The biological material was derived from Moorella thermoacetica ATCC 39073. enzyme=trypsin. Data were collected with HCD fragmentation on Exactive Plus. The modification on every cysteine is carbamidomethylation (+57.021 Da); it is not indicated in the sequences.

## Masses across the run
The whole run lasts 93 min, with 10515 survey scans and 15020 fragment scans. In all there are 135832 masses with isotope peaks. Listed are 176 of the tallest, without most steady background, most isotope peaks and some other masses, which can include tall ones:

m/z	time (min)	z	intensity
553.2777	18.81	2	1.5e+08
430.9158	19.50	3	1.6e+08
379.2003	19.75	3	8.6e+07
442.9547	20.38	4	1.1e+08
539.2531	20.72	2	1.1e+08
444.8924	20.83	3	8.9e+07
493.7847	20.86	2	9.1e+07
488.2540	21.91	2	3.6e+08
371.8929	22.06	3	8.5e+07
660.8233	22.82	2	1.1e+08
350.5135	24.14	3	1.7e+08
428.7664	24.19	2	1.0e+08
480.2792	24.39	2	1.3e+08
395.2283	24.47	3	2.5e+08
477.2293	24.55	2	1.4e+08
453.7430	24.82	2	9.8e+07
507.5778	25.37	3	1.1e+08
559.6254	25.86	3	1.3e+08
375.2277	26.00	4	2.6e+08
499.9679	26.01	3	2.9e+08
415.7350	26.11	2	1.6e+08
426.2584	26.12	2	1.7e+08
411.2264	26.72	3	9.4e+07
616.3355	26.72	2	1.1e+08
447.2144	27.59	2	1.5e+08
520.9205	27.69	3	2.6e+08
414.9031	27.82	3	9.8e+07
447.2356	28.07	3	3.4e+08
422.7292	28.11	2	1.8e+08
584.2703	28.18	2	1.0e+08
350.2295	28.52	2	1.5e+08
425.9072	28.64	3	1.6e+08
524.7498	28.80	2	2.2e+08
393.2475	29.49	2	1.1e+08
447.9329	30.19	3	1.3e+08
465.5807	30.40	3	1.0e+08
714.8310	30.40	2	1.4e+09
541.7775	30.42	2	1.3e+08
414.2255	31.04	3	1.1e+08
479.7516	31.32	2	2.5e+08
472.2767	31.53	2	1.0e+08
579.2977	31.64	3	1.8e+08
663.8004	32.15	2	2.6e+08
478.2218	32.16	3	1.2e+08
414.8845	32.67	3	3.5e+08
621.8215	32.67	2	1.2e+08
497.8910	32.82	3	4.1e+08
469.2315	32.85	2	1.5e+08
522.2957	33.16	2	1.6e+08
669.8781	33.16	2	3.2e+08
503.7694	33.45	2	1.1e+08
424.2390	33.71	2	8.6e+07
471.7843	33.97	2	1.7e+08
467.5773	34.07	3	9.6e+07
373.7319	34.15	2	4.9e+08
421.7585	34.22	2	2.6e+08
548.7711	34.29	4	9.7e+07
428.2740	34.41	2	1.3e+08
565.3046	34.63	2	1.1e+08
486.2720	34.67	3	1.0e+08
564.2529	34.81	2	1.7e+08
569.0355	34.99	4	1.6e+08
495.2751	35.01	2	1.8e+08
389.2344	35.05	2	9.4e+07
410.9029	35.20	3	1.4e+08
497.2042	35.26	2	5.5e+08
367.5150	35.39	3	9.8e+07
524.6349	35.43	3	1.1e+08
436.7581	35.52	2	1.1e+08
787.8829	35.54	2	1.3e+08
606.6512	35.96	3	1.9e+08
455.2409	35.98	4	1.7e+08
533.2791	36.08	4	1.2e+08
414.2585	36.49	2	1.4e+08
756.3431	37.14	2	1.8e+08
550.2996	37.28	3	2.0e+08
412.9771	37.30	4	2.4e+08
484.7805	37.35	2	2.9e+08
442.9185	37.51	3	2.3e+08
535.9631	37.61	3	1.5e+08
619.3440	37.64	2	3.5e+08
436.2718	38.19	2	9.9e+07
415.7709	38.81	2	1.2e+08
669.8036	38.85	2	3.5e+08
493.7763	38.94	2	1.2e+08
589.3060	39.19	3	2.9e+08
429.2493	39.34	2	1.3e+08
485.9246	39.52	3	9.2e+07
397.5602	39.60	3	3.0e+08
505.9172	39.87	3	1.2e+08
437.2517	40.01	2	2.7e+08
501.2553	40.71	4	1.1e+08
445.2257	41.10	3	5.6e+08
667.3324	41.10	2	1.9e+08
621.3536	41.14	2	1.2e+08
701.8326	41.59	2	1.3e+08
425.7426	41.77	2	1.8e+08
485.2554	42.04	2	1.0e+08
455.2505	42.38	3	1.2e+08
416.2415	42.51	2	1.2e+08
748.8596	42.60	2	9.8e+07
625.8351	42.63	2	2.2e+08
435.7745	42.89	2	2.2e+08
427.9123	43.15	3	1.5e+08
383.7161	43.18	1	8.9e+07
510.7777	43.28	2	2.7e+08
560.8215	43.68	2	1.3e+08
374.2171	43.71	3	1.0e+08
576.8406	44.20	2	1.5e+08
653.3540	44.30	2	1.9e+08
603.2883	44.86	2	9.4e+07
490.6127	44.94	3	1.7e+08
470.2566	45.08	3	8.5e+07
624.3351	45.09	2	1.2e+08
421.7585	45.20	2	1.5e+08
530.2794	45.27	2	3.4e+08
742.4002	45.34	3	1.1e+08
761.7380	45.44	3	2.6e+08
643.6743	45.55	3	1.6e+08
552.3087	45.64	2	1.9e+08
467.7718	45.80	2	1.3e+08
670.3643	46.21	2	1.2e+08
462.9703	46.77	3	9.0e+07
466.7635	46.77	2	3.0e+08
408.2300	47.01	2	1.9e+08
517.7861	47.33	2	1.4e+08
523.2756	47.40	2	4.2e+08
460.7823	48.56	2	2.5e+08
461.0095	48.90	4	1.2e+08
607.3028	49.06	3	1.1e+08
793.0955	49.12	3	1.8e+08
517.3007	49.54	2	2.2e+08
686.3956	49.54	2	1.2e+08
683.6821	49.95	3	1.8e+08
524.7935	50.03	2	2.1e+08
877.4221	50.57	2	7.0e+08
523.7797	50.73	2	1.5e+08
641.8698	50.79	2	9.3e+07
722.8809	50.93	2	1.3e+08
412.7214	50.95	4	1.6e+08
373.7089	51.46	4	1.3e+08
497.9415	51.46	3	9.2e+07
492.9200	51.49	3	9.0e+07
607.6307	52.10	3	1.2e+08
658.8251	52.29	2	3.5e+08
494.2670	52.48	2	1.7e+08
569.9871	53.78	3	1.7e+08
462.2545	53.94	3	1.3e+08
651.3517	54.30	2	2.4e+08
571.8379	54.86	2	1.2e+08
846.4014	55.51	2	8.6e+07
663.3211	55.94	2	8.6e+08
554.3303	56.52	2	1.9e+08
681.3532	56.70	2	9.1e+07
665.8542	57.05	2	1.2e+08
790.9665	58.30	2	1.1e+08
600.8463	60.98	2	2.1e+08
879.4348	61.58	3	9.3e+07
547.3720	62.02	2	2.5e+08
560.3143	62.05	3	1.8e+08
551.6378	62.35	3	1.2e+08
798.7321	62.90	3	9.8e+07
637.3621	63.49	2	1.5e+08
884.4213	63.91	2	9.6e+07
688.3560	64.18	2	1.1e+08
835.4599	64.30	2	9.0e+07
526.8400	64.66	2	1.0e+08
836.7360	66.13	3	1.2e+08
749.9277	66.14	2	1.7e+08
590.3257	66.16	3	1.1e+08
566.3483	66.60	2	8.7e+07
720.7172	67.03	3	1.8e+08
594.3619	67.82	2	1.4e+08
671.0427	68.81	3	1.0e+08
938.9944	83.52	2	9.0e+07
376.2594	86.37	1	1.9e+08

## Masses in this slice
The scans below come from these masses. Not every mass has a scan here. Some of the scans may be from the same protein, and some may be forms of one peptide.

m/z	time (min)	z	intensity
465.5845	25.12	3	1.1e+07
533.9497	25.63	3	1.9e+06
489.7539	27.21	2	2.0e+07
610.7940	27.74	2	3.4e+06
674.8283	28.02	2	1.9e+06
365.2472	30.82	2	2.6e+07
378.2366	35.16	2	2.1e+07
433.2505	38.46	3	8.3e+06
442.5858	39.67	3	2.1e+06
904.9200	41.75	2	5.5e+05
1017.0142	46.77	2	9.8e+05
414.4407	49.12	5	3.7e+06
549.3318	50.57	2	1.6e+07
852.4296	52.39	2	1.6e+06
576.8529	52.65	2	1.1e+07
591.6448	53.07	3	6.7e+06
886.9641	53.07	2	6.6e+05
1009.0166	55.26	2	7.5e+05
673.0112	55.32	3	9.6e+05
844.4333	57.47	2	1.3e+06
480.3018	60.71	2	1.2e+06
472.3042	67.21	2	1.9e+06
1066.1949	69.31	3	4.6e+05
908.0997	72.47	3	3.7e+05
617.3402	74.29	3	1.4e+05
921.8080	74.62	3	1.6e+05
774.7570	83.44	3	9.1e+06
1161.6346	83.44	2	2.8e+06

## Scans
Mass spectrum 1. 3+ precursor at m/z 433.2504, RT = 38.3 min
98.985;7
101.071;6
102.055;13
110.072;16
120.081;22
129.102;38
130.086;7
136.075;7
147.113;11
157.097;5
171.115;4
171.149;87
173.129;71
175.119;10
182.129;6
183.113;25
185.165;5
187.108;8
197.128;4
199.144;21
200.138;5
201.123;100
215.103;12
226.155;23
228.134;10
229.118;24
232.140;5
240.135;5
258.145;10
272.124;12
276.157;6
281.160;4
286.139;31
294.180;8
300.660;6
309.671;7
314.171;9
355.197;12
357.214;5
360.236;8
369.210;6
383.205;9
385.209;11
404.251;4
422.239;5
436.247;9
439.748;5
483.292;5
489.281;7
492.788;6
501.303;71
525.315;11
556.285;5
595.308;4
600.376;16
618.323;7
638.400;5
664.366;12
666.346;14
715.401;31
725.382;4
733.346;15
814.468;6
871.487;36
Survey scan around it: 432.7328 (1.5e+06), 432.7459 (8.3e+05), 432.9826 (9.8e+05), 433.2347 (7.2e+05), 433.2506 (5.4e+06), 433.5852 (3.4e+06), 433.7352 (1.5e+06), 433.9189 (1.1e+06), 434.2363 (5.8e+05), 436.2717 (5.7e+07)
Peptide matches:
* VVDLGVDVPKEK, 99%
Peak labels: 102.06 (E immonium), 129.10 (y1-H2O), 130.09 (y1-NH3), 147.11 (y1), 171.15 (a2), 199.14 (b2), 258.15 (y2-H2O), 272.12 (int(GVD)), 276.16 (y2), 286.14 (int(DLG)), 314.17 (b3), 355.20 (int(PKE)), 385.21 (int(VDLG)), 404.25 (y3), 436.25 (y8++), 483.29 (y4-H2O), 492.79 (y9++), 501.30 (y4), 600.38 (y5), 715.40 (y6), 814.47 (y7), 871.49 (y8)

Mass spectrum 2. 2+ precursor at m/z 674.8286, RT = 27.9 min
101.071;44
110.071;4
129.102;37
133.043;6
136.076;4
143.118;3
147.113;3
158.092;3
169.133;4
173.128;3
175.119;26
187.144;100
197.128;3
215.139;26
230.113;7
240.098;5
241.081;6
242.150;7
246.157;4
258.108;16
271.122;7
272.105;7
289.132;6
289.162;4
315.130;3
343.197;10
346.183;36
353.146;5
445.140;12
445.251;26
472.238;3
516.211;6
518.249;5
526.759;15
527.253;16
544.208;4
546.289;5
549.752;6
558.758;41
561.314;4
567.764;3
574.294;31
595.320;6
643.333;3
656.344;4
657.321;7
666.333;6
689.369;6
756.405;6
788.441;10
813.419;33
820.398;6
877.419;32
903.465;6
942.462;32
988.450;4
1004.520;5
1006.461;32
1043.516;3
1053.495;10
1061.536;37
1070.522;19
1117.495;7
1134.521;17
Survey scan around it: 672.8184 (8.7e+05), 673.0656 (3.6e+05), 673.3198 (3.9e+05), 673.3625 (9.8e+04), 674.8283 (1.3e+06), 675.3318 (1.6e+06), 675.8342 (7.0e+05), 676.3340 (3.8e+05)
Peptide matches:
* TLQEGM[+15.9949]VEVGNR, 99%
Peak labels: 101.07 (Q immonium), 158.09 (y1-NH3), 175.12 (y1), 187.14 (a2), 197.13 (b2-H2O), 215.14 (b2), 230.11 (int(QE-CO)), 240.10 (int(QE-H2O)), 242.15 (int(LQ)), 258.11 (int(QE)), 289.16 (y2), 315.13 (int(QEG)), 343.20 (b3), 346.18 (y3), 445.25 (y4), 472.24 (b4), 558.76 (y10-H2O++), 567.76 (y10++), 574.29 (y5), 813.42 (y8-CH4SO), 820.40 (y7), 877.42 (y8), 942.46 (y9-CH4SO), 988.45 (y9-H2O), 1006.46 (y9), 1070.52 (y10-CH4SO), 1117.50 (y10-NH3), 1134.52 (y10)

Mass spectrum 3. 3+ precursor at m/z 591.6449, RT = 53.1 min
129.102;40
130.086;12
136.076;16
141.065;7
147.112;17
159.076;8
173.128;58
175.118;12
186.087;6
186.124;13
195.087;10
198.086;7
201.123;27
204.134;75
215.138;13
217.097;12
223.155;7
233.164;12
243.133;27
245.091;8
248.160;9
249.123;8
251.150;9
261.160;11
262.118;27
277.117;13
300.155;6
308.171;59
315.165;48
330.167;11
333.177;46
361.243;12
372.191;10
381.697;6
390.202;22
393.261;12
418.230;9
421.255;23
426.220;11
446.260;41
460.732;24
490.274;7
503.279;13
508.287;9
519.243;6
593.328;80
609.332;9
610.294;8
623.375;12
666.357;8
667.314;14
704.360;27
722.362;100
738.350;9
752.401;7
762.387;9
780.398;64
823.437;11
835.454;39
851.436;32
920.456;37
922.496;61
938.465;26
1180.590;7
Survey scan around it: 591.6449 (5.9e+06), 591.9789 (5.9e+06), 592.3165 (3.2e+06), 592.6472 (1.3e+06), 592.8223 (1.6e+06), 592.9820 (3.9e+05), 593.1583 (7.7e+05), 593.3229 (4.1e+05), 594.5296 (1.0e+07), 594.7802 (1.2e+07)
Peptide matches:
* IGHISTGGGASLEFLEGK, 99%
Peak labels: 129.10 (y1-H2O), 130.09 (y1-NH3), 141.07 (int(TG-H2O)), 147.11 (y1), 159.08 (int(TG)), 173.13 (int(IS-CO)), 186.09 (int(GGA)), 186.12 (y2-H2O), 195.09 (int(GH)), 201.12 (int(IS)), 204.13 (y2), 215.14 (int(LE-CO)), 223.16 (int(HI-CO)), 233.16 (int(FL-CO)), 243.13 (int(LE)), 249.12 (int(EF-CO)), 251.15 (int(HI)), 261.16 (int(FL)), 277.12 (int(EF)), 300.16 (int(LEG)), 308.17 (b3), 315.17 (y3-H2O), 330.17 (int(SLE)), 333.18 (y3), 372.19 (int(LEF-H2O)), 381.70 (b9-H2O++), 390.20 (int(LEF)), 393.26 (a4), 418.23 (y7++), 421.26 (b4), 426.22 (b10++), 446.26 (y4), 460.73 (b11-H2O++), 490.27 (b5-H2O), 508.29 (b5), 519.24 (int(EFLE)), 593.33 (y5), 609.33 (b6), 666.36 (b7), 704.36 (y6-H2O), 752.40 (a9), 762.39 (b9-H2O), 780.40 (b9), 823.44 (a10), 835.45 (y7), 851.44 (b10), 920.46 (b11-H2O), 938.47 (b11), 1180.59 (b13)

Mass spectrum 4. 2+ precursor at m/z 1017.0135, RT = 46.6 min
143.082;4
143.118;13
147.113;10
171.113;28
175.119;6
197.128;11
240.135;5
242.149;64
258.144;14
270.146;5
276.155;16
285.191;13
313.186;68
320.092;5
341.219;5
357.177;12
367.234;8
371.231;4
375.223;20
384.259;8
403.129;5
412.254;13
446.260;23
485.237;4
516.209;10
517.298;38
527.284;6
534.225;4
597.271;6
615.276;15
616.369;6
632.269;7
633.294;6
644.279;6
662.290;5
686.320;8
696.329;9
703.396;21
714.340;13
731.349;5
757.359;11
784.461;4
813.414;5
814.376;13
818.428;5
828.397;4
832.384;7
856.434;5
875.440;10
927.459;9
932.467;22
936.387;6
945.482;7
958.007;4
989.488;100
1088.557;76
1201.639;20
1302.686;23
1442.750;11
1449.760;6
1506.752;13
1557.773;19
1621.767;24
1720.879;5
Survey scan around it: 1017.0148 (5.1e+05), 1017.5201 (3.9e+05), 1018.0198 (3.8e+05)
Peptide matches:
* AVAAVDGM[+15.9949]TIVGGGDSVAAVEK, 99%
Peak labels: 143.08 (int(AA)), 143.12 (a2), 147.11 (y1), 171.11 (b2), 242.15 (b3), 258.14 (y2-H2O), 276.16 (y2), 285.19 (a4), 313.19 (b4), 320.09 (int(DGM[+15.9949])), 341.22 (int(VAAV)), 357.18 (int(AAVD)), 371.23 (int(TIVG)), 375.22 (y3), 384.26 (a5), 412.25 (b5), 446.26 (y4), 517.30 (y5), 527.28 (b6), 616.37 (y6), 703.40 (y7), 814.38 (b9-H2O), 818.43 (y8), 832.38 (b9), 875.44 (y9), 927.46 (b10-H2O), 932.47 (y10), 989.49 (y11), 1088.56 (y12), 1201.64 (y13), 1302.69 (y14), 1442.75 (y16-CH4SO), 1506.75 (y16), 1557.77 (y17-CH4SO), 1621.77 (y17)

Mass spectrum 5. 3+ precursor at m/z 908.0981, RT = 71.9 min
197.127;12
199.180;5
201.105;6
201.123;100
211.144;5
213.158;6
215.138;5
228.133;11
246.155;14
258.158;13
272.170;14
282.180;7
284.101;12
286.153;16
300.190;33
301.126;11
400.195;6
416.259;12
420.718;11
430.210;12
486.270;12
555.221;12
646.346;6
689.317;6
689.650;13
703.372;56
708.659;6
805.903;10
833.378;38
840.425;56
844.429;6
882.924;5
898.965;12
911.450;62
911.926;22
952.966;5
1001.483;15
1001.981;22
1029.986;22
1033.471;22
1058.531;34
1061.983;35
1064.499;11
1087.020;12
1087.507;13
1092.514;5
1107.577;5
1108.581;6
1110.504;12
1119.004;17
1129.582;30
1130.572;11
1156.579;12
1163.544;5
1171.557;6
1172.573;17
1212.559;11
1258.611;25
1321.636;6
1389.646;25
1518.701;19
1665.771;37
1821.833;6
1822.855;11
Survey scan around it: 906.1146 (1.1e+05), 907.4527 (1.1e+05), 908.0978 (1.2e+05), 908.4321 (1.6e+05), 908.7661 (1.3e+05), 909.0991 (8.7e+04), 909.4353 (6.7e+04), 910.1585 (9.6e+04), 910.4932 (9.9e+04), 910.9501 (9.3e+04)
Peptide matches:
* TVVWNGPM[+15.9949]GVFEMEAFAHGTEAVAR, 99%
Peak labels: 201.12 (b2), 246.16 (y2), 258.16 (int(VW-CO)), 282.18 (b3-H2O), 286.15 (int(VW)), 300.19 (b3), 301.13 (int(WN)), 400.20 (int(VWN)), 416.26 (y4), 420.72 (y8++), 486.27 (b4), 646.35 (y6), 703.37 (y7), 833.38 (y15++), 840.43 (y8), 882.92 (y16++), 1029.99 (y20-CH4SO++), 1033.47 (y19++), 1058.53 (y10), 1061.98 (y20++), 1110.50 (y21-NH3++), 1119.00 (y21++), 1129.58 (y11), 1258.61 (y12), 1389.65 (y13), 1518.70 (y14), 1665.77 (y15), 1821.83 (y17)

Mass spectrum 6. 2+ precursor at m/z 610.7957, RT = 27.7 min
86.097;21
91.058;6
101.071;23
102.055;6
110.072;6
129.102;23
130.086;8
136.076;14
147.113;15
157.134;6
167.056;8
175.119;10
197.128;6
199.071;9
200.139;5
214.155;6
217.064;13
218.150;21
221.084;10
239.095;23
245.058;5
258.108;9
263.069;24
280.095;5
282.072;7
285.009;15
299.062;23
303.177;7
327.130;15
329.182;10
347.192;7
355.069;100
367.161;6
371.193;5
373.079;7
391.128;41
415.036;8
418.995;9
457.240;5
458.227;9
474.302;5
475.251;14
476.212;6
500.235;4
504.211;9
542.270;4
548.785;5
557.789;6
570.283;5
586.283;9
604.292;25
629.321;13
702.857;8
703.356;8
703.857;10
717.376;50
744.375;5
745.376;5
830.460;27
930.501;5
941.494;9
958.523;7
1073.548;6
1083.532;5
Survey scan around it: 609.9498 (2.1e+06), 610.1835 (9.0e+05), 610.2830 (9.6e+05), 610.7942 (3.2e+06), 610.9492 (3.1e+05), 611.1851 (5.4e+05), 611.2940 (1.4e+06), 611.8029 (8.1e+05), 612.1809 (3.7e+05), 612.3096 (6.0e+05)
Peptide matches:
* M[+15.9949]DQILEQEAK, 99%
Peak labels: 86.10 (L/I immonium), 101.07 (Q immonium), 102.06 (E immonium), 129.10 (y1-H2O), 130.09 (y1-NH3), 147.11 (y1), 199.07 (b2-CH4SO), 200.14 (y2-H2O), 218.15 (y2), 245.06 (b2-H2O), 263.07 (b2), 327.13 (b3-CH4SO), 329.18 (y3-H2O), 347.19 (y3), 371.19 (int(LEQ)), 391.13 (b3), 457.24 (y4-H2O), 458.23 (y4-NH3), 475.25 (y4), 500.24 (int(LEQE)), 504.21 (b4), 586.28 (y5-H2O), 604.29 (y5), 717.38 (y6), 830.46 (y7), 941.49 (y8-NH3), 958.52 (y8), 1073.55 (y9)

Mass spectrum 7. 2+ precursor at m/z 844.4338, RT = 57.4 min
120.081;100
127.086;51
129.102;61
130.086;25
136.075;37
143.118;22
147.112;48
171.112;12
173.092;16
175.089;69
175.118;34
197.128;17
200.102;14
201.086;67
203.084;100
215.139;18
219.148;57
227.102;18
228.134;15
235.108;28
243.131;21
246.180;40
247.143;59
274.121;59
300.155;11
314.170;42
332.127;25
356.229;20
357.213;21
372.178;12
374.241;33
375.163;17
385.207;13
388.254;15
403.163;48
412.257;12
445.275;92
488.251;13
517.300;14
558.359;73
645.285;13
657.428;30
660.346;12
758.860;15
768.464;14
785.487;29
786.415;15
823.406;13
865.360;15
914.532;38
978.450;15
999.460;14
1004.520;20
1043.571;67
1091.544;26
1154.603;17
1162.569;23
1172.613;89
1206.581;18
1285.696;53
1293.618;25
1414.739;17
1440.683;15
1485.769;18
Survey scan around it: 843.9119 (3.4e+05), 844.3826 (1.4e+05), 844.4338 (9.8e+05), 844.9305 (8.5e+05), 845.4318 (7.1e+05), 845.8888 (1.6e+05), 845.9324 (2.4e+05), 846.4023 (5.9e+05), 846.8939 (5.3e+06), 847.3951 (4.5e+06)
Peptide matches:
* AMAELEEEQVLAQVK, 99%
Peak labels: 129.10 (y1-H2O), 130.09 (y1-NH3), 147.11 (y1), 173.09 (int(AE-CO)), 175.09 (a2), 200.10 (int(AQ)), 201.09 (int(AE)), 203.08 (b2), 215.14 (int(EL-CO)), 228.13 (int(QV)), 243.13 (int(EL)), 246.18 (y2), 274.12 (b3), 314.17 (int(AEL)), 332.13 (int(MAE)), 356.23 (y3-H2O), 357.21 (y3-NH3), 372.18 (int(ELE)), 374.24 (y3), 403.16 (b4), 412.26 (int(QVLA)), 445.28 (y4), 558.36 (y5), 645.29 (b6), 657.43 (y6), 768.46 (y7-NH3), 785.49 (y7), 914.53 (y8), 1043.57 (y9), 1154.60 (y10-H2O), 1172.61 (y10), 1285.70 (y11), 1414.74 (y12), 1485.77 (y13)

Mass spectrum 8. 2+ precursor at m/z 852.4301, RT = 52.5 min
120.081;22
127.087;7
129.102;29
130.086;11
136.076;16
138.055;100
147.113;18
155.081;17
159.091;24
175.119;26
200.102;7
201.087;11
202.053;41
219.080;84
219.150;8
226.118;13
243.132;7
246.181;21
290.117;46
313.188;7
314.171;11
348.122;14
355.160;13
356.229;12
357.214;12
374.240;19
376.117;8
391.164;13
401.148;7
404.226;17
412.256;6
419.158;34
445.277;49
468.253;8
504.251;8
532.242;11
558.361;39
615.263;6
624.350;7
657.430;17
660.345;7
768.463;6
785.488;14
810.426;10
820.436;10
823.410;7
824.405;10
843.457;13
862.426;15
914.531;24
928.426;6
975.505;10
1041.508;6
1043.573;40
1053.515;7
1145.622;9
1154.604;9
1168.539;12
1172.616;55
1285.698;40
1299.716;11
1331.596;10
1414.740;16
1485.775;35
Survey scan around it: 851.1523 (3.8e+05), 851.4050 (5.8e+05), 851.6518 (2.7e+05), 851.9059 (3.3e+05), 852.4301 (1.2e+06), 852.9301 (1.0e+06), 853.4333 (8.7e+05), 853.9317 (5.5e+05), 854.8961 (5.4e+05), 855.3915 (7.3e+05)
Relative to scan 7, the neutral mass is about 15.99 Da heavier. Recurring here: that scan's y6, y7, y8, y9, y10, y11, y12 and y13. Shifted by that mass: scan 7's b2 to 219.08, b3 to 290.12, b4 to 419.16.
Peptide matches:
* AM[+15.9949]AELEEEQVLAQVK, 99%
Peak labels: 129.10 (y1-H2O), 130.09 (y1-NH3), 147.11 (y1), 155.08 (b2-CH4SO), 200.10 (int(AQ)), 201.09 (int(AE)), 219.08 (b2), 226.12 (b3-CH4SO), 243.13 (int(EL)), 246.18 (y2), 290.12 (b3), 313.19 (int(LAQ)), 314.17 (int(AEL)), 348.12 (int(M[+15.9949]AE)), 355.16 (b4-CH4SO), 356.23 (y3-H2O), 357.21 (y3-NH3), 374.24 (y3), 391.16 (a4), 401.15 (b4-H2O), 412.26 (int(QVLA)), 419.16 (b4), 445.28 (y4), 504.25 (a5), 532.24 (b5), 558.36 (y5), 657.43 (y6), 768.46 (y7-NH3), 785.49 (y7), 914.53 (y8), 1043.57 (y9), 1154.60 (y10-H2O), 1172.62 (y10), 1285.70 (y11), 1414.74 (y12), 1485.78 (y13)

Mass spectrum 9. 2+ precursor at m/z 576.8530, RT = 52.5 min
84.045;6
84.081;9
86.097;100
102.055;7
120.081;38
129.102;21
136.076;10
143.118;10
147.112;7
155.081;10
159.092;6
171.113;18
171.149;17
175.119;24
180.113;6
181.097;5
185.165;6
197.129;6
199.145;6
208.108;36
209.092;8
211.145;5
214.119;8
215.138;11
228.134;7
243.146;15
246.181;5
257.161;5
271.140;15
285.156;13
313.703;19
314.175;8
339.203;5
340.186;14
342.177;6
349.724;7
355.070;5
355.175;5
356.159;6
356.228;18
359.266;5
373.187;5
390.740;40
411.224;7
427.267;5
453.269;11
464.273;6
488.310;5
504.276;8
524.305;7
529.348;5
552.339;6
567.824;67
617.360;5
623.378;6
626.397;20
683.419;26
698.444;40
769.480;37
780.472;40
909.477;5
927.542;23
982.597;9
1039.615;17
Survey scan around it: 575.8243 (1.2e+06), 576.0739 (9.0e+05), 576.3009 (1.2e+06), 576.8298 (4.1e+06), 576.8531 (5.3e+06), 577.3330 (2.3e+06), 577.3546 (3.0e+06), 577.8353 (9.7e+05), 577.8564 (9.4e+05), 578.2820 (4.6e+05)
Peptide matches:
* LGGGVAPLEIVK, 99%
Peak labels: 84.05 (E-H2O immonium), 84.08 (K-NH3 immonium), 86.10 (L/I immonium), 102.06 (E immonium), 129.10 (y1-H2O), 143.12 (a2), 147.11 (y1), 171.11 (b2), 214.12 (int(GGV)), 228.13 (b3), 246.18 (y2), 257.16 (a4), 271.14 (int(GGGV)), 285.16 (b4), 340.19 (int(PLE)), 349.72 (y6++), 359.27 (y3), 411.22 (int(APLE)), 453.27 (int(PLEI)), 488.31 (y4), 552.34 (int(PLEIV)), 698.44 (y6), 769.48 (y7), 982.60 (y10), 1039.62 (y11)
Probably mixed in: QPFPGPGLAIR (2+), giving 175.12 (y1), 373.19 (b3), 529.35 (y5), 626.40 (y6), 683.42 (y7), 780.47 (y8), 927.54 (y9)

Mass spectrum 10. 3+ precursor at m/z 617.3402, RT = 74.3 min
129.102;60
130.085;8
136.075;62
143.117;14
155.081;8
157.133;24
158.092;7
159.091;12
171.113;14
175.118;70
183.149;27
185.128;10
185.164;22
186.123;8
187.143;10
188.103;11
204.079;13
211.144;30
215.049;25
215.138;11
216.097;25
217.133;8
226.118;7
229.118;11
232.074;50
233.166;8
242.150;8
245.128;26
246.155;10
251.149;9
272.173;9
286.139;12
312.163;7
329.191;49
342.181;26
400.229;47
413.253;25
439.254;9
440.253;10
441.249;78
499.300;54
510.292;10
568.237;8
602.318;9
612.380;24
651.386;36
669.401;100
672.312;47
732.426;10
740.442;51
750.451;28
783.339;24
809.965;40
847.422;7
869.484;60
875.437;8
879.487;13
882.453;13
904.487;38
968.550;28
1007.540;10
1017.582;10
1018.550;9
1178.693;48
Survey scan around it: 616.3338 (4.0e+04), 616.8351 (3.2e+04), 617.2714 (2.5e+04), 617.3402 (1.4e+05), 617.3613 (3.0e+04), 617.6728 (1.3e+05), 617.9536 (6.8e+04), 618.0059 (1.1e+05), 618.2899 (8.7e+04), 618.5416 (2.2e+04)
Peptide matches:
* ACPPFVPLVEAGIVAGPR, 99%
Peak labels: 143.12 (int(GI-CO)), 155.08 (int(GP)), 158.09 (y1-NH3), 171.11 (int(GI)), 175.12 (y1), 183.15 (int(PL-CO)), 204.08 (a2), 211.14 (int(PL)), 217.13 (int(PF-CO)), 226.12 (int(AGP)), 229.12 (int(VE)), 232.07 (b2), 242.15 (int(AGI)), 245.13 (int(PF)), 272.17 (y2), 312.16 (y3-NH3), 329.19 (y3), 342.18 (int(PPF)), 400.23 (y4), 439.25 (int(PLVE)), 441.25 (int(PPFV)), 499.30 (y5), 510.29 (int(PLVEA)), 612.38 (y6), 651.39 (int(PPFVPL)), 669.40 (y7), 672.31 (b6), 740.44 (y8), 809.97 (y16++), 869.48 (y9), 882.45 (b8), 968.55 (y10), 1178.69 (y12)

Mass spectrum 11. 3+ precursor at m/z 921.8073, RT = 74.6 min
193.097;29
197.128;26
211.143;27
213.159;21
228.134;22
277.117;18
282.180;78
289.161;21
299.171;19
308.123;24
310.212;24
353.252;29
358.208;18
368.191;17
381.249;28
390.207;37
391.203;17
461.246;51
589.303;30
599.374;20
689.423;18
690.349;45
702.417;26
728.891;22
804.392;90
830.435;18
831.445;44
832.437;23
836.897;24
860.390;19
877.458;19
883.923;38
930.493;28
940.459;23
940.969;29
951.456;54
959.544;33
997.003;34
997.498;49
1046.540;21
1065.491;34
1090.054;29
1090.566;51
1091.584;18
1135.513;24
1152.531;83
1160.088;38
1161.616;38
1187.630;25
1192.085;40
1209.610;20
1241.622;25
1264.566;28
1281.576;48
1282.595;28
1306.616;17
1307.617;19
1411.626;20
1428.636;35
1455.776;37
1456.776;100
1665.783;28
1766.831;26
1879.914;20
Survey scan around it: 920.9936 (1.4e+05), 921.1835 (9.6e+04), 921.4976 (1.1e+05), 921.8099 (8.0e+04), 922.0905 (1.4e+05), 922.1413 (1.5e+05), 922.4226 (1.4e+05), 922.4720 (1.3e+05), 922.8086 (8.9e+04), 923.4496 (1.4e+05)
Peptide matches:
* APLVGM[+15.9949]SVLLTSCQEAMKETIEAIR, 99%
Peak labels: 282.18 (b3), 310.21 (int(PLV)), 353.25 (a4), 381.25 (b4), 702.42 (y6), 831.45 (y7), 883.92 (y15++), 940.46 (y16++), 940.97 (y16++ M+1), 959.54 (y8), 997.00 (y17++), 997.50 (y17++ M+1), 1046.54 (y18++), 1090.05 (y19++), 1160.09 (y21-CH4SO++), 1161.62 (y10), 1192.09 (y21++), 1209.61 (y22-CH4SO++), 1241.62 (y22++), 1665.78 (y14), 1766.83 (y15), 1879.91 (y16)

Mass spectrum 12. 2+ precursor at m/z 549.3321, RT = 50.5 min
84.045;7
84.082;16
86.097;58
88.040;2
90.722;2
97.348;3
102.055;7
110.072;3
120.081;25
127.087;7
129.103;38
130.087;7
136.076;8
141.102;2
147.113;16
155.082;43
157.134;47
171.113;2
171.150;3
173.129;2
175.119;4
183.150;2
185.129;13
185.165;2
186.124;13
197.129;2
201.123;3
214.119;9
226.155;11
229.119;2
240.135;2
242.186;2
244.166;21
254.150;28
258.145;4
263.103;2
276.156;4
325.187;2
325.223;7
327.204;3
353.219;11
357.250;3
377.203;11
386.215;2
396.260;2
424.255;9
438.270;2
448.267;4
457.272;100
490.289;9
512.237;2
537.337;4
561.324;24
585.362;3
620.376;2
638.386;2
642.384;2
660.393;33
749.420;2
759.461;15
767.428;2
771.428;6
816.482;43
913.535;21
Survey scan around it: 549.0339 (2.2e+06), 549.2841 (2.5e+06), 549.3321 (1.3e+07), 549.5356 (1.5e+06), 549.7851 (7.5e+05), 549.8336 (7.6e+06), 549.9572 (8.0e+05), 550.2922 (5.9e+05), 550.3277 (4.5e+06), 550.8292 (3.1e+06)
Peptide matches:
* ALPGVVALTEK, 99%
Peak labels: 84.05 (E-H2O immonium), 84.08 (K-NH3 immonium), 86.10 (L/I immonium), 102.06 (E immonium), 127.09 (int(PG-CO)), 129.10 (y1-H2O), 130.09 (y1-NH3), 147.11 (y1), 155.08 (int(PG)), 157.13 (a2), 171.11 (int(VA)), 185.13 (b2), 254.15 (int(PGV)), 258.15 (y2-H2O), 276.16 (y2), 327.20 (int(GVVA)), 353.22 (int(PGVV)), 377.20 (y3), 424.26 (int(PGVVA)), 438.27 (b5), 448.27 (y9-H2O++), 457.27 (y9++), 490.29 (y4), 537.34 (b6), 561.32 (y5), 642.38 (y6-H2O), 660.39 (y6), 759.46 (y7), 816.48 (y8), 913.54 (y9)

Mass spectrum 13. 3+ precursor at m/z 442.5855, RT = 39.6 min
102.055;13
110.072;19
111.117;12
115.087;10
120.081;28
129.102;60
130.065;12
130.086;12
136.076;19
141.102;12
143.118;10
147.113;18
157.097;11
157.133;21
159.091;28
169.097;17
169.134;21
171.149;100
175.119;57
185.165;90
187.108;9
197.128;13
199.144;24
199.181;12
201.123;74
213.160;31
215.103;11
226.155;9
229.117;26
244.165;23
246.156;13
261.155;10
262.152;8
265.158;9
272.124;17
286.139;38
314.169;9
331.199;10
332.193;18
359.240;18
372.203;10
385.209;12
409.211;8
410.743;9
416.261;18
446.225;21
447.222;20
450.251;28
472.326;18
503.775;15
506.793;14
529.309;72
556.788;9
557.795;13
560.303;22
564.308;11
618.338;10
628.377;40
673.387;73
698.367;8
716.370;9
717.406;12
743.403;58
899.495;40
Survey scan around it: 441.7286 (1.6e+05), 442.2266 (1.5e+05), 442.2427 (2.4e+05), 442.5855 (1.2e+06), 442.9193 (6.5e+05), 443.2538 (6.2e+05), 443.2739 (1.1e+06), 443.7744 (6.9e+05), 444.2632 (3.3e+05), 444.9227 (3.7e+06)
Peptide matches:
* VVDLGVDVPKER, 99%
Peak labels: 102.06 (E immonium), 171.15 (a2), 175.12 (y1), 199.14 (b2), 265.16 (y4++), 272.12 (int(GVD)), 286.14 (int(DLG)), 314.17 (b3), 372.20 (y6++), 385.21 (int(VDLG)), 450.25 (y8++), 506.79 (y9++), 529.31 (y4), 564.31 (y10++), 628.38 (y5), 698.37 (b7), 743.40 (y6), 899.50 (y8)
Probably mixed in: VILLDAGGK (2+), giving 147.11 (y1), 213.16 (b2), 261.16 (y3), 332.19 (y4), 447.22 (y5), 560.30 (y6), 673.39 (y7)

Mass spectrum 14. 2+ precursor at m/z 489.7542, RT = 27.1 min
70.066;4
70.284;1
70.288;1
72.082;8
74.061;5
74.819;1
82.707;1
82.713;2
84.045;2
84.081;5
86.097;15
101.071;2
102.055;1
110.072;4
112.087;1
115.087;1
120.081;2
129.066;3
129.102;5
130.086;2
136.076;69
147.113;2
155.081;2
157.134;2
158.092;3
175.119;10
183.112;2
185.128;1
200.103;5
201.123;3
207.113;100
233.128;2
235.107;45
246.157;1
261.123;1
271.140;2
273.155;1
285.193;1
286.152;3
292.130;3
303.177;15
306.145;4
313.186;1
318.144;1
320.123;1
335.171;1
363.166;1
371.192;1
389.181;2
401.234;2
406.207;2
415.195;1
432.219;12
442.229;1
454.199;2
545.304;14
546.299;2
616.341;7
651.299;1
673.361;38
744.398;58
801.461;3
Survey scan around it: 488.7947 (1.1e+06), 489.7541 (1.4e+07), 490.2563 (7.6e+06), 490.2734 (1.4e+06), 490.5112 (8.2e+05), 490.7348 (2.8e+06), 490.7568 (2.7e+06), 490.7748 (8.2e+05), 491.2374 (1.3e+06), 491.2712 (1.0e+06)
Peptide matches:
* AYAGALEGAR, 99%
Peak labels: 84.05 (E-H2O immonium), 86.10 (L/I immonium), 101.07 (int(AG-CO)), 102.06 (E immonium), 112.09 (R-NH3 immonium), 129.07 (int(AG)), 136.08 (Y immonium), 157.13 (int(AL-CO)), 158.09 (y1-NH3), 175.12 (y1), 185.13 (int(AL)), 200.10 (int(AGA)), 207.11 (a2), 235.11 (b2), 246.16 (y2), 273.16 (y5++), 286.15 (y3-NH3), 292.13 (int(YAG)), 303.18 (y3), 306.15 (b3), 313.19 (int(AGAL)), 335.17 (a4), 363.17 (b4), 371.19 (int(GALE)), 415.20 (y4-NH3), 432.22 (y4), 545.30 (y5), 616.34 (y6), 673.36 (y7), 744.40 (y8)

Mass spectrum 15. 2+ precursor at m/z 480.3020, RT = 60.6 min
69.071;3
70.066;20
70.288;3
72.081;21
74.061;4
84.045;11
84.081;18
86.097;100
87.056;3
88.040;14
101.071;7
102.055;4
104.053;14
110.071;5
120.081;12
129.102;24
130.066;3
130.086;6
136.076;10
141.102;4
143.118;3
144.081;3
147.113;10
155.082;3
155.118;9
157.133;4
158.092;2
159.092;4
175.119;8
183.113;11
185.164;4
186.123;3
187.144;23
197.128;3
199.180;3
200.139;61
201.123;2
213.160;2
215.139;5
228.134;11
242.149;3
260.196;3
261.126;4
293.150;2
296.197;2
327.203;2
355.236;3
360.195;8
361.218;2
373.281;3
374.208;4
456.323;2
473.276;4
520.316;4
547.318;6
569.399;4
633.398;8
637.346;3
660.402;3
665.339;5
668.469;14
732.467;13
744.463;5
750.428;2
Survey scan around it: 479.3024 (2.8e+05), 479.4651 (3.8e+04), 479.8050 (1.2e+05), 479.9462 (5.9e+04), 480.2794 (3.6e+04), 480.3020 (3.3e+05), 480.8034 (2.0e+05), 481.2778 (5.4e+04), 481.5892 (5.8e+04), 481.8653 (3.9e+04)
Peptide matches:
* NIVIM[+15.9949]LLK, 99%
Peak labels: 72.08 (V immonium), 84.08 (K-NH3 immonium), 86.10 (L/I immonium), 87.06 (a1), 104.05 (M immonium), 129.10 (y1-H2O), 130.09 (y1-NH3), 147.11 (y1), 185.16 (int(IV-CO)), 200.14 (a2), 213.16 (int(IV)), 228.13 (b2), 260.20 (y2), 261.13 (int(IM[+15.9949])), 327.20 (b3), 360.20 (int(VIM[+15.9949])), 373.28 (y3), 374.21 (int(IM[+15.9949]L)), 473.28 (int(IVIM[+15.9949])), 520.32 (y4), 569.40 (y5-CH4SO), 633.40 (y5), 668.47 (y6-CH4SO), 732.47 (y6)

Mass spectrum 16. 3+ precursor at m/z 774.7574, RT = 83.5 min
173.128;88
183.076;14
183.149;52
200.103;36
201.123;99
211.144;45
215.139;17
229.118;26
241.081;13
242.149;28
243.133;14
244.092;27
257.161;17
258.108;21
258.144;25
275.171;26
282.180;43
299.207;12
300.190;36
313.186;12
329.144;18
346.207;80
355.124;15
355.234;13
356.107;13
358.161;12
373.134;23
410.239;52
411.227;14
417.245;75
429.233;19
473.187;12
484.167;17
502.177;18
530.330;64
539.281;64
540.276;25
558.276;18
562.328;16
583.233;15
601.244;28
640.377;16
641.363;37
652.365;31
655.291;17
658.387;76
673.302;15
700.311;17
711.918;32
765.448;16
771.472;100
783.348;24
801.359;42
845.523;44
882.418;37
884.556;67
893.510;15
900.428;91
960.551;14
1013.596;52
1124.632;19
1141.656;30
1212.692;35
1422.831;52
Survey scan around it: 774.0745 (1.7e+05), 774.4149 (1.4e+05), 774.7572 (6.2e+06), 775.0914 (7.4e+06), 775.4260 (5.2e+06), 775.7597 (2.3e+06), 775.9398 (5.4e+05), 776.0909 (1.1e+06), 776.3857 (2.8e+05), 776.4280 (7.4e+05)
Peptide matches:
* SLVEEDQVPLAQELIQLAAQK, 99%
Peak labels: 173.13 (a2), 183.15 (int(PL-CO)), 200.10 (int(AQ)), 201.12 (b2), 211.14 (int(PL)), 215.14 (int(EL-CO)), 229.12 (int(VE)), 242.15 (int(IQ)), 243.13 (int(EL)), 244.09 (int(DQ)), 257.16 (y2-H2O), 258.11 (int(QE)), 258.14 (y2-NH3), 275.17 (y2), 282.18 (b3-H2O), 300.19 (b3), 313.19 (int(LAQ)), 329.14 (int(AQE)), 346.21 (y3), 355.12 (int(EDQ-H2O)), 355.23 (int(LIQ)), 358.16 (int(VEE)), 373.13 (int(EDQ)), 410.24 (int(PLAQ)), 411.23 (b4-H2O), 417.25 (y4), 429.23 (b4), 473.19 (int(VEED)), 502.18 (int(EEDQ)), 530.33 (y5), 539.28 (int(PLAQE)), 558.28 (b5), 562.33 (y10-H2O++), 641.36 (y6-NH3), 652.37 (int(PLAQEL)), 655.29 (b6-H2O), 658.39 (y6), 673.30 (b6), 711.92 (y13++), 771.47 (y7), 783.35 (b7-H2O), 801.36 (b7), 882.42 (b8-H2O), 884.56 (y8), 900.43 (b8), 1013.60 (y9), 1124.63 (y10-NH3), 1141.66 (y10), 1212.69 (y11), 1422.83 (y13)

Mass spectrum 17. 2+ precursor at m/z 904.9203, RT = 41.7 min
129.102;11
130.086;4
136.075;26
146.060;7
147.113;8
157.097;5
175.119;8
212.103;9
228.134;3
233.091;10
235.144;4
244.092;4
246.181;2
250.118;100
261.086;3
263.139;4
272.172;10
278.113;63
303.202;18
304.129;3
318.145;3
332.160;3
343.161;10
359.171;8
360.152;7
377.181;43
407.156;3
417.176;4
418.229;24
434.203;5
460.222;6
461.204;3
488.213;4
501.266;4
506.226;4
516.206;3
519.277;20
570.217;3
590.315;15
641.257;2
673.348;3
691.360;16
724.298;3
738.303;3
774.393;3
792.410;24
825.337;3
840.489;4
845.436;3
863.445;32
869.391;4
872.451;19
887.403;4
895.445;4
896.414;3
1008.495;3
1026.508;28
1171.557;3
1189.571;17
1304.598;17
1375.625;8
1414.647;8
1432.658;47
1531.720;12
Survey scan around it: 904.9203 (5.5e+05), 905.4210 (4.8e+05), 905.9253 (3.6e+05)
Peptide matches:
* NYVGADYYATTATDGVK, 99%
Peak labels: 129.10 (y1-H2O), 130.09 (y1-NH3), 136.08 (Y immonium), 147.11 (y1), 157.10 (int(VG)), 228.13 (int(VGA)), 235.14 (int(YV-CO)), 244.09 (int(GAD)), 246.18 (y2), 250.12 (a2), 261.09 (b2-NH3), 263.14 (int(YV)), 278.11 (b2), 303.20 (y3), 343.16 (int(VGAD)), 359.17 (b3-H2O), 360.15 (b3-NH3), 377.18 (b3), 407.16 (int(GADY)), 417.18 (b4-NH3), 418.23 (y4), 434.20 (b4), 488.21 (b5-NH3), 501.27 (y5-H2O), 519.28 (y5), 590.32 (y6), 673.35 (y7-H2O), 691.36 (y7), 774.39 (y8-H2O), 792.41 (y8), 845.44 (y9-H2O), 863.45 (y9), 896.41 (precursor-NH3++), 1008.50 (y10-H2O), 1026.51 (y10), 1171.56 (y11-H2O), 1189.57 (y11), 1304.60 (y12), 1375.63 (y13), 1414.65 (y14-H2O), 1432.66 (y14), 1531.72 (y15)

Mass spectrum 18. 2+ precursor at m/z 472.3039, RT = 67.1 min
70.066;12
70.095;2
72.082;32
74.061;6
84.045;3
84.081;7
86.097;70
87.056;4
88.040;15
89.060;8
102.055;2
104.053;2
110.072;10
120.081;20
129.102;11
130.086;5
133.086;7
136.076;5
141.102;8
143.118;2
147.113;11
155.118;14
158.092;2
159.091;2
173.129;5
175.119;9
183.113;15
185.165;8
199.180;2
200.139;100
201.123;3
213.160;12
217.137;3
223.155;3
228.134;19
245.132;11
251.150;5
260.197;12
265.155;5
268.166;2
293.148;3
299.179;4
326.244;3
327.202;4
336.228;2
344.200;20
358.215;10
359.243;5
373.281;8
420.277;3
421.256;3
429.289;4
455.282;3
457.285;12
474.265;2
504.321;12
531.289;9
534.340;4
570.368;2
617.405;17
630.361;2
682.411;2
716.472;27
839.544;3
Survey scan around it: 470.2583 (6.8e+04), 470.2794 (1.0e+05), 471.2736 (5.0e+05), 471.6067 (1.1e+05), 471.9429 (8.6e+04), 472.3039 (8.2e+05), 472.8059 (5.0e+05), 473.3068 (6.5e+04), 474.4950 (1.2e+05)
Relative to scan 15, this peptide measures about 16.00 Da lighter. Recurring here: that scan's b2, b3, y1, y2 and y3. Shifted by that mass: that scan's y4 to 504.32, y5 to 617.41, y6 to 716.47.
Peptide matches:
* NIVIMLLK, 99%
Peak labels: 72.08 (V immonium), 84.08 (K-NH3 immonium), 86.10 (L/I immonium), 87.06 (a1), 104.05 (M immonium), 129.10 (y1-H2O), 130.09 (y1-NH3), 147.11 (y1), 185.17 (int(IV-CO)), 200.14 (a2), 213.16 (int(IV)), 217.14 (int(IM-CO)), 228.13 (b2), 245.13 (int(IM)), 260.20 (y2), 326.24 (int(IVI)), 327.20 (b3), 344.20 (int(VIM)), 358.22 (int(IML)), 373.28 (y3), 457.29 (int(IVIM)), 504.32 (y4), 617.41 (y5), 716.47 (y6)
Probably mixed in: HLLGLFTVGDLAR (3+), giving 175.12 (y1), 251.15 (b2), 359.24 (y3), 421.26 (b4), 474.27 (y4), 531.29 (y5), 534.34 (b5)

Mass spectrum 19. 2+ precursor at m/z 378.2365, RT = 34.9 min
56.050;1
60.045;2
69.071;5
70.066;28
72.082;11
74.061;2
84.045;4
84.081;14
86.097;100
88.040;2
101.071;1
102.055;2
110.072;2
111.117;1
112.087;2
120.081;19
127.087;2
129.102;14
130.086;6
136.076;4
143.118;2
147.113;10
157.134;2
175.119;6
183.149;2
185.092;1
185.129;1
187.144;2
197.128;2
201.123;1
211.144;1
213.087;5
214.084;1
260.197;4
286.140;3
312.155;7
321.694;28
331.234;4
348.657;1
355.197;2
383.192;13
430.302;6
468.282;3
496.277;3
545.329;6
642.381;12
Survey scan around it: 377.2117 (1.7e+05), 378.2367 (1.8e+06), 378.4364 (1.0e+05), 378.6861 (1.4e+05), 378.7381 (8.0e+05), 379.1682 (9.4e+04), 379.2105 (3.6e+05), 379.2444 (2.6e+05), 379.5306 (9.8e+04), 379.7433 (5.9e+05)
Peptide matches:
* IPDVAIK, 99%
Peak labels: 70.07 (P immonium), 72.08 (V immonium), 84.08 (K-NH3 immonium), 86.10 (L/I immonium), 88.04 (D immonium), 129.10 (y1-H2O), 130.09 (y1-NH3), 147.11 (y1), 157.13 (int(AI-CO)), 183.15 (a2), 185.09 (int(PD-CO)), 185.13 (int(AI)), 211.14 (b2), 213.09 (int(PD)), 260.20 (y2), 286.14 (int(DVA)), 312.16 (int(PDV)), 321.69 (y6++), 331.23 (y3), 383.19 (int(PDVA)), 430.30 (y4), 468.28 (a5), 496.28 (b5), 545.33 (y5), 642.38 (y6)

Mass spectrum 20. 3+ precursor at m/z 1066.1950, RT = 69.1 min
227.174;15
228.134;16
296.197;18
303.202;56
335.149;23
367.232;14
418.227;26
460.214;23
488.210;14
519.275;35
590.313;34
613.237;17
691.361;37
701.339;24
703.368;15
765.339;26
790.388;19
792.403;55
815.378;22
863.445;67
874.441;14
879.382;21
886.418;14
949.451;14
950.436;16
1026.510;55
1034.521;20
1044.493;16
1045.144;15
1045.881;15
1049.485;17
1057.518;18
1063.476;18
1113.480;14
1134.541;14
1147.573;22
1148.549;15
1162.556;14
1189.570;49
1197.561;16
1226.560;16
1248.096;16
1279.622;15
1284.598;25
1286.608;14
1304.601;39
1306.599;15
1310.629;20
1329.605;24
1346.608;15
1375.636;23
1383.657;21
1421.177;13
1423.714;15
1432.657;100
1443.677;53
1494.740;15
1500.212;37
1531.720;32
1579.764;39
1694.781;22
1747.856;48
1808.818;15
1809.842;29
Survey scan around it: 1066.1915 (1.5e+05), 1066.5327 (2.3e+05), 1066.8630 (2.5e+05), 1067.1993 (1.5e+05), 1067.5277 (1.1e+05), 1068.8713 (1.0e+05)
Against scan 17, the neutral mass is about 1387.74 Da heavier. Shared peaks include scan 17's y8, y9, y10, y11, y12, y13, y14 and y15.
Peptide matches:
* VVIGGNYIDETVKNYVGADYYATTATDGVK, 99%
Peak labels: 228.13 (int(IGG)), 303.20 (y3), 418.23 (y4), 519.28 (y5), 590.31 (y6), 691.36 (y7), 703.37 (b7), 792.40 (y8), 863.45 (y9), 874.44 (b16-NH3++), 1026.51 (y10), 1189.57 (y11), 1304.60 (y12), 1375.64 (y13), 1432.66 (y14), 1531.72 (y15), 1694.78 (y16), 1808.82 (y17)

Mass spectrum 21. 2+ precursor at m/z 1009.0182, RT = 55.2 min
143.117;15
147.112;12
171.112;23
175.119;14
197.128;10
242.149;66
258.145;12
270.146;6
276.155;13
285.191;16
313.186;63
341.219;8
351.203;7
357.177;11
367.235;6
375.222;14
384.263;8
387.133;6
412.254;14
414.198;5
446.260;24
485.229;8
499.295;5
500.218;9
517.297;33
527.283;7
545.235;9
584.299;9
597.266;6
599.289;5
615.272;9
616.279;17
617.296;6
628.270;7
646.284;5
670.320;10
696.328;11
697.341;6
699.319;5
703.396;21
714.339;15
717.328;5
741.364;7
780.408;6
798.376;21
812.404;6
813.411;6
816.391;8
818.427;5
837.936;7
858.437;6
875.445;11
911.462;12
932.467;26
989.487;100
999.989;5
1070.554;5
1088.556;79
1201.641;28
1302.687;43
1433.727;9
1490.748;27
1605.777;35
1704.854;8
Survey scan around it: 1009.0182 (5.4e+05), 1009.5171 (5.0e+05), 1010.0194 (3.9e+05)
Against scan 4, the neutral mass is about 15.99 Da lighter. Shared peaks include that scan's y7, y8, y9, y10, y11, y12, y13 and y14. Moved by the same mass: scan 4's b9 to 816.39, y16 to 1490.75, y17 to 1605.78.
Peptide matches:
* AVAAVDGMTIVGGGDSVAAVEK, 99%
Peak labels: 143.12 (a2), 147.11 (y1), 171.11 (b2), 242.15 (b3), 258.15 (y2-H2O), 276.16 (y2), 285.19 (a4), 313.19 (b4), 341.22 (int(VAAV)), 357.18 (int(AAVD)), 375.22 (y3), 412.25 (b5), 446.26 (y4), 517.30 (y5), 527.28 (b6), 584.30 (b7), 703.40 (y7), 798.38 (b9-H2O), 816.39 (b9), 818.43 (y8), 875.45 (y9), 911.46 (b10-H2O), 932.47 (y10), 989.49 (y11), 1070.55 (y12-H2O), 1088.56 (y12), 1201.64 (y13), 1302.69 (y14), 1433.73 (y15), 1490.75 (y16), 1605.78 (y17), 1704.85 (y18)

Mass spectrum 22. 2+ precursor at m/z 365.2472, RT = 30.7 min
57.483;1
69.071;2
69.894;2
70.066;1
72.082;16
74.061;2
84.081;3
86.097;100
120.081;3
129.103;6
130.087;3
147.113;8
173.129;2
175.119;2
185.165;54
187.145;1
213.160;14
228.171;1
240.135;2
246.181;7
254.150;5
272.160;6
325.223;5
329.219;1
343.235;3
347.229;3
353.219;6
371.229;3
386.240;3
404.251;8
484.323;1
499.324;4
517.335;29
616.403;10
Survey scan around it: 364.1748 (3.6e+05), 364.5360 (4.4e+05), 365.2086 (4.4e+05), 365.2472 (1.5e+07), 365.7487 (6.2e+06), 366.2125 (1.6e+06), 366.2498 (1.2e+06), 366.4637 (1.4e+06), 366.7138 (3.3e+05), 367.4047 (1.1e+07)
Peptide matches:
* IVIGTVK, 70%
* IVLGTVK, 30%
I/L variants: identical fragment masses.
Peak labels, taking the likeliest candidate: 72.08 (V immonium), 74.06 (T immonium), 84.08 (K-NH3 immonium), 86.10 (L/I immonium), 129.10 (y1-H2O), 130.09 (y1-NH3), 147.11 (y1), 185.17 (a2), 213.16 (b2), 228.17 (y2-H2O), 246.18 (y2), 254.15 (int(IGT-H2O)), 272.16 (int(IGT)), 329.22 (y3-H2O), 347.23 (y3), 371.23 (int(VIGT)), 386.24 (y4-H2O), 404.25 (y4), 499.32 (y5-H2O), 517.34 (y5), 616.40 (y6)

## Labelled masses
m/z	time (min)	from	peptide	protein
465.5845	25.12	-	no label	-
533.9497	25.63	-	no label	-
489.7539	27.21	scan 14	AYAGALEGAR	pgk
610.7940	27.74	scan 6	M[+15.9949]DQILEQEAK	Alkaline shock protein 23 (A0A1D7XBF3)
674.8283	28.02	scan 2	TLQEGM[+15.9949]VEVGNR	5-methyltetrahydrofolate--homocysteine S-methyltransferase (Q2RIW0)
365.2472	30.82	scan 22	IVIGTVK (I or L uncertain)	5-methyltetrahydrofolate--homocysteine S-methyltransferase (Q2RIW0)
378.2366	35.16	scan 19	IPDVAIK	Alkaline shock protein 23 (A0A1D7XBF3)
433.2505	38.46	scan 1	VVDLGVDVPKEK	5-methyltetrahydrofolate--homocysteine S-methyltransferase (Q2RIW0)
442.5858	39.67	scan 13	VVDLGVDVPKER	a variant or close relative of 5-methyltetrahydrofolate--homocysteine S-methyltransferase (Q2RIW0)
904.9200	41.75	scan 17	NYVGADYYATTATDGVK	5-methyltetrahydrofolate--homocysteine S-methyltransferase (Q2RIW0)
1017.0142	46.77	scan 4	AVAAVDGM[+15.9949]TIVGGGDSVAAVEK	pgk
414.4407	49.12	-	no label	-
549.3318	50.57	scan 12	ALPGVVALTEK	pgk
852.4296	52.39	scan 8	AM[+15.9949]AELEEEQVLAQVK	5-methyltetrahydrofolate--homocysteine S-methyltransferase (Q2RIW0)
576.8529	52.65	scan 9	LGGGVAPLEIVK	5-methyltetrahydrofolate--homocysteine S-methyltransferase (Q2RIW0)
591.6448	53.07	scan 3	IGHISTGGGASLEFLEGK	pgk
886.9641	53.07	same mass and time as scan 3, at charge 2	IGHISTGGGASLEFLEGK	pgk
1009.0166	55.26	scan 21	AVAAVDGMTIVGGGDSVAAVEK	pgk
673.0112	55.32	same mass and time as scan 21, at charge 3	AVAAVDGMTIVGGGDSVAAVEK	pgk
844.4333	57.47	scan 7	AMAELEEEQVLAQVK	5-methyltetrahydrofolate--homocysteine S-methyltransferase (Q2RIW0)
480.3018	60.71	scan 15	NIVIM[+15.9949]LLK	5-methyltetrahydrofolate--homocysteine S-methyltransferase (Q2RIW0)
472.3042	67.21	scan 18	NIVIMLLK	5-methyltetrahydrofolate--homocysteine S-methyltransferase (Q2RIW0)
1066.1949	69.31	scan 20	VVIGGNYIDETVKNYVGADYYATTATDGVK	5-methyltetrahydrofolate--homocysteine S-methyltransferase (Q2RIW0)
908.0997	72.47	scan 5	TVVWNGPM[+15.9949]GVFEMEAFAHGTEAVAR	pgk
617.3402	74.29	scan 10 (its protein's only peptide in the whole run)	ACPPFVPLVEAGIVAGPR	murI (rests on one peptide)
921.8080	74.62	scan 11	APLVGM[+15.9949]SVLLTSCQEAMKETIEAIR	5-methyltetrahydrofolate--homocysteine S-methyltransferase (Q2RIW0)
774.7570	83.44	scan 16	SLVEEDQVPLAQELIQLAAQK	pgk
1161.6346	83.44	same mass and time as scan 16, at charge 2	SLVEEDQVPLAQELIQLAAQK	pgk

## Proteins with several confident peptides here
- Scans 1, 2, 7, 8, 9, 11, 13, 15, 17, 18, 20 and 22: 10 peptides of 5-methyltetrahydrofolate--homocysteine S-methyltransferase (Moth_1316, Q2RIW0) or of its close relatives.
- Scans 3, 4, 5, 12, 14, 16 and 21: 6 peptides of Phosphoglycerate kinase (pgk, Q2RLU1). These scans cover residues 236-256, 302-358 and 365-393 of its 393 residues.
- Scans 6 and 19: 2 peptides of Alkaline shock protein 23 (Maut_01819, A0A1D7XBF3, Neomoorella thermoacetica). These scans cover residues 1-10 and 84-90 of its 132 residues.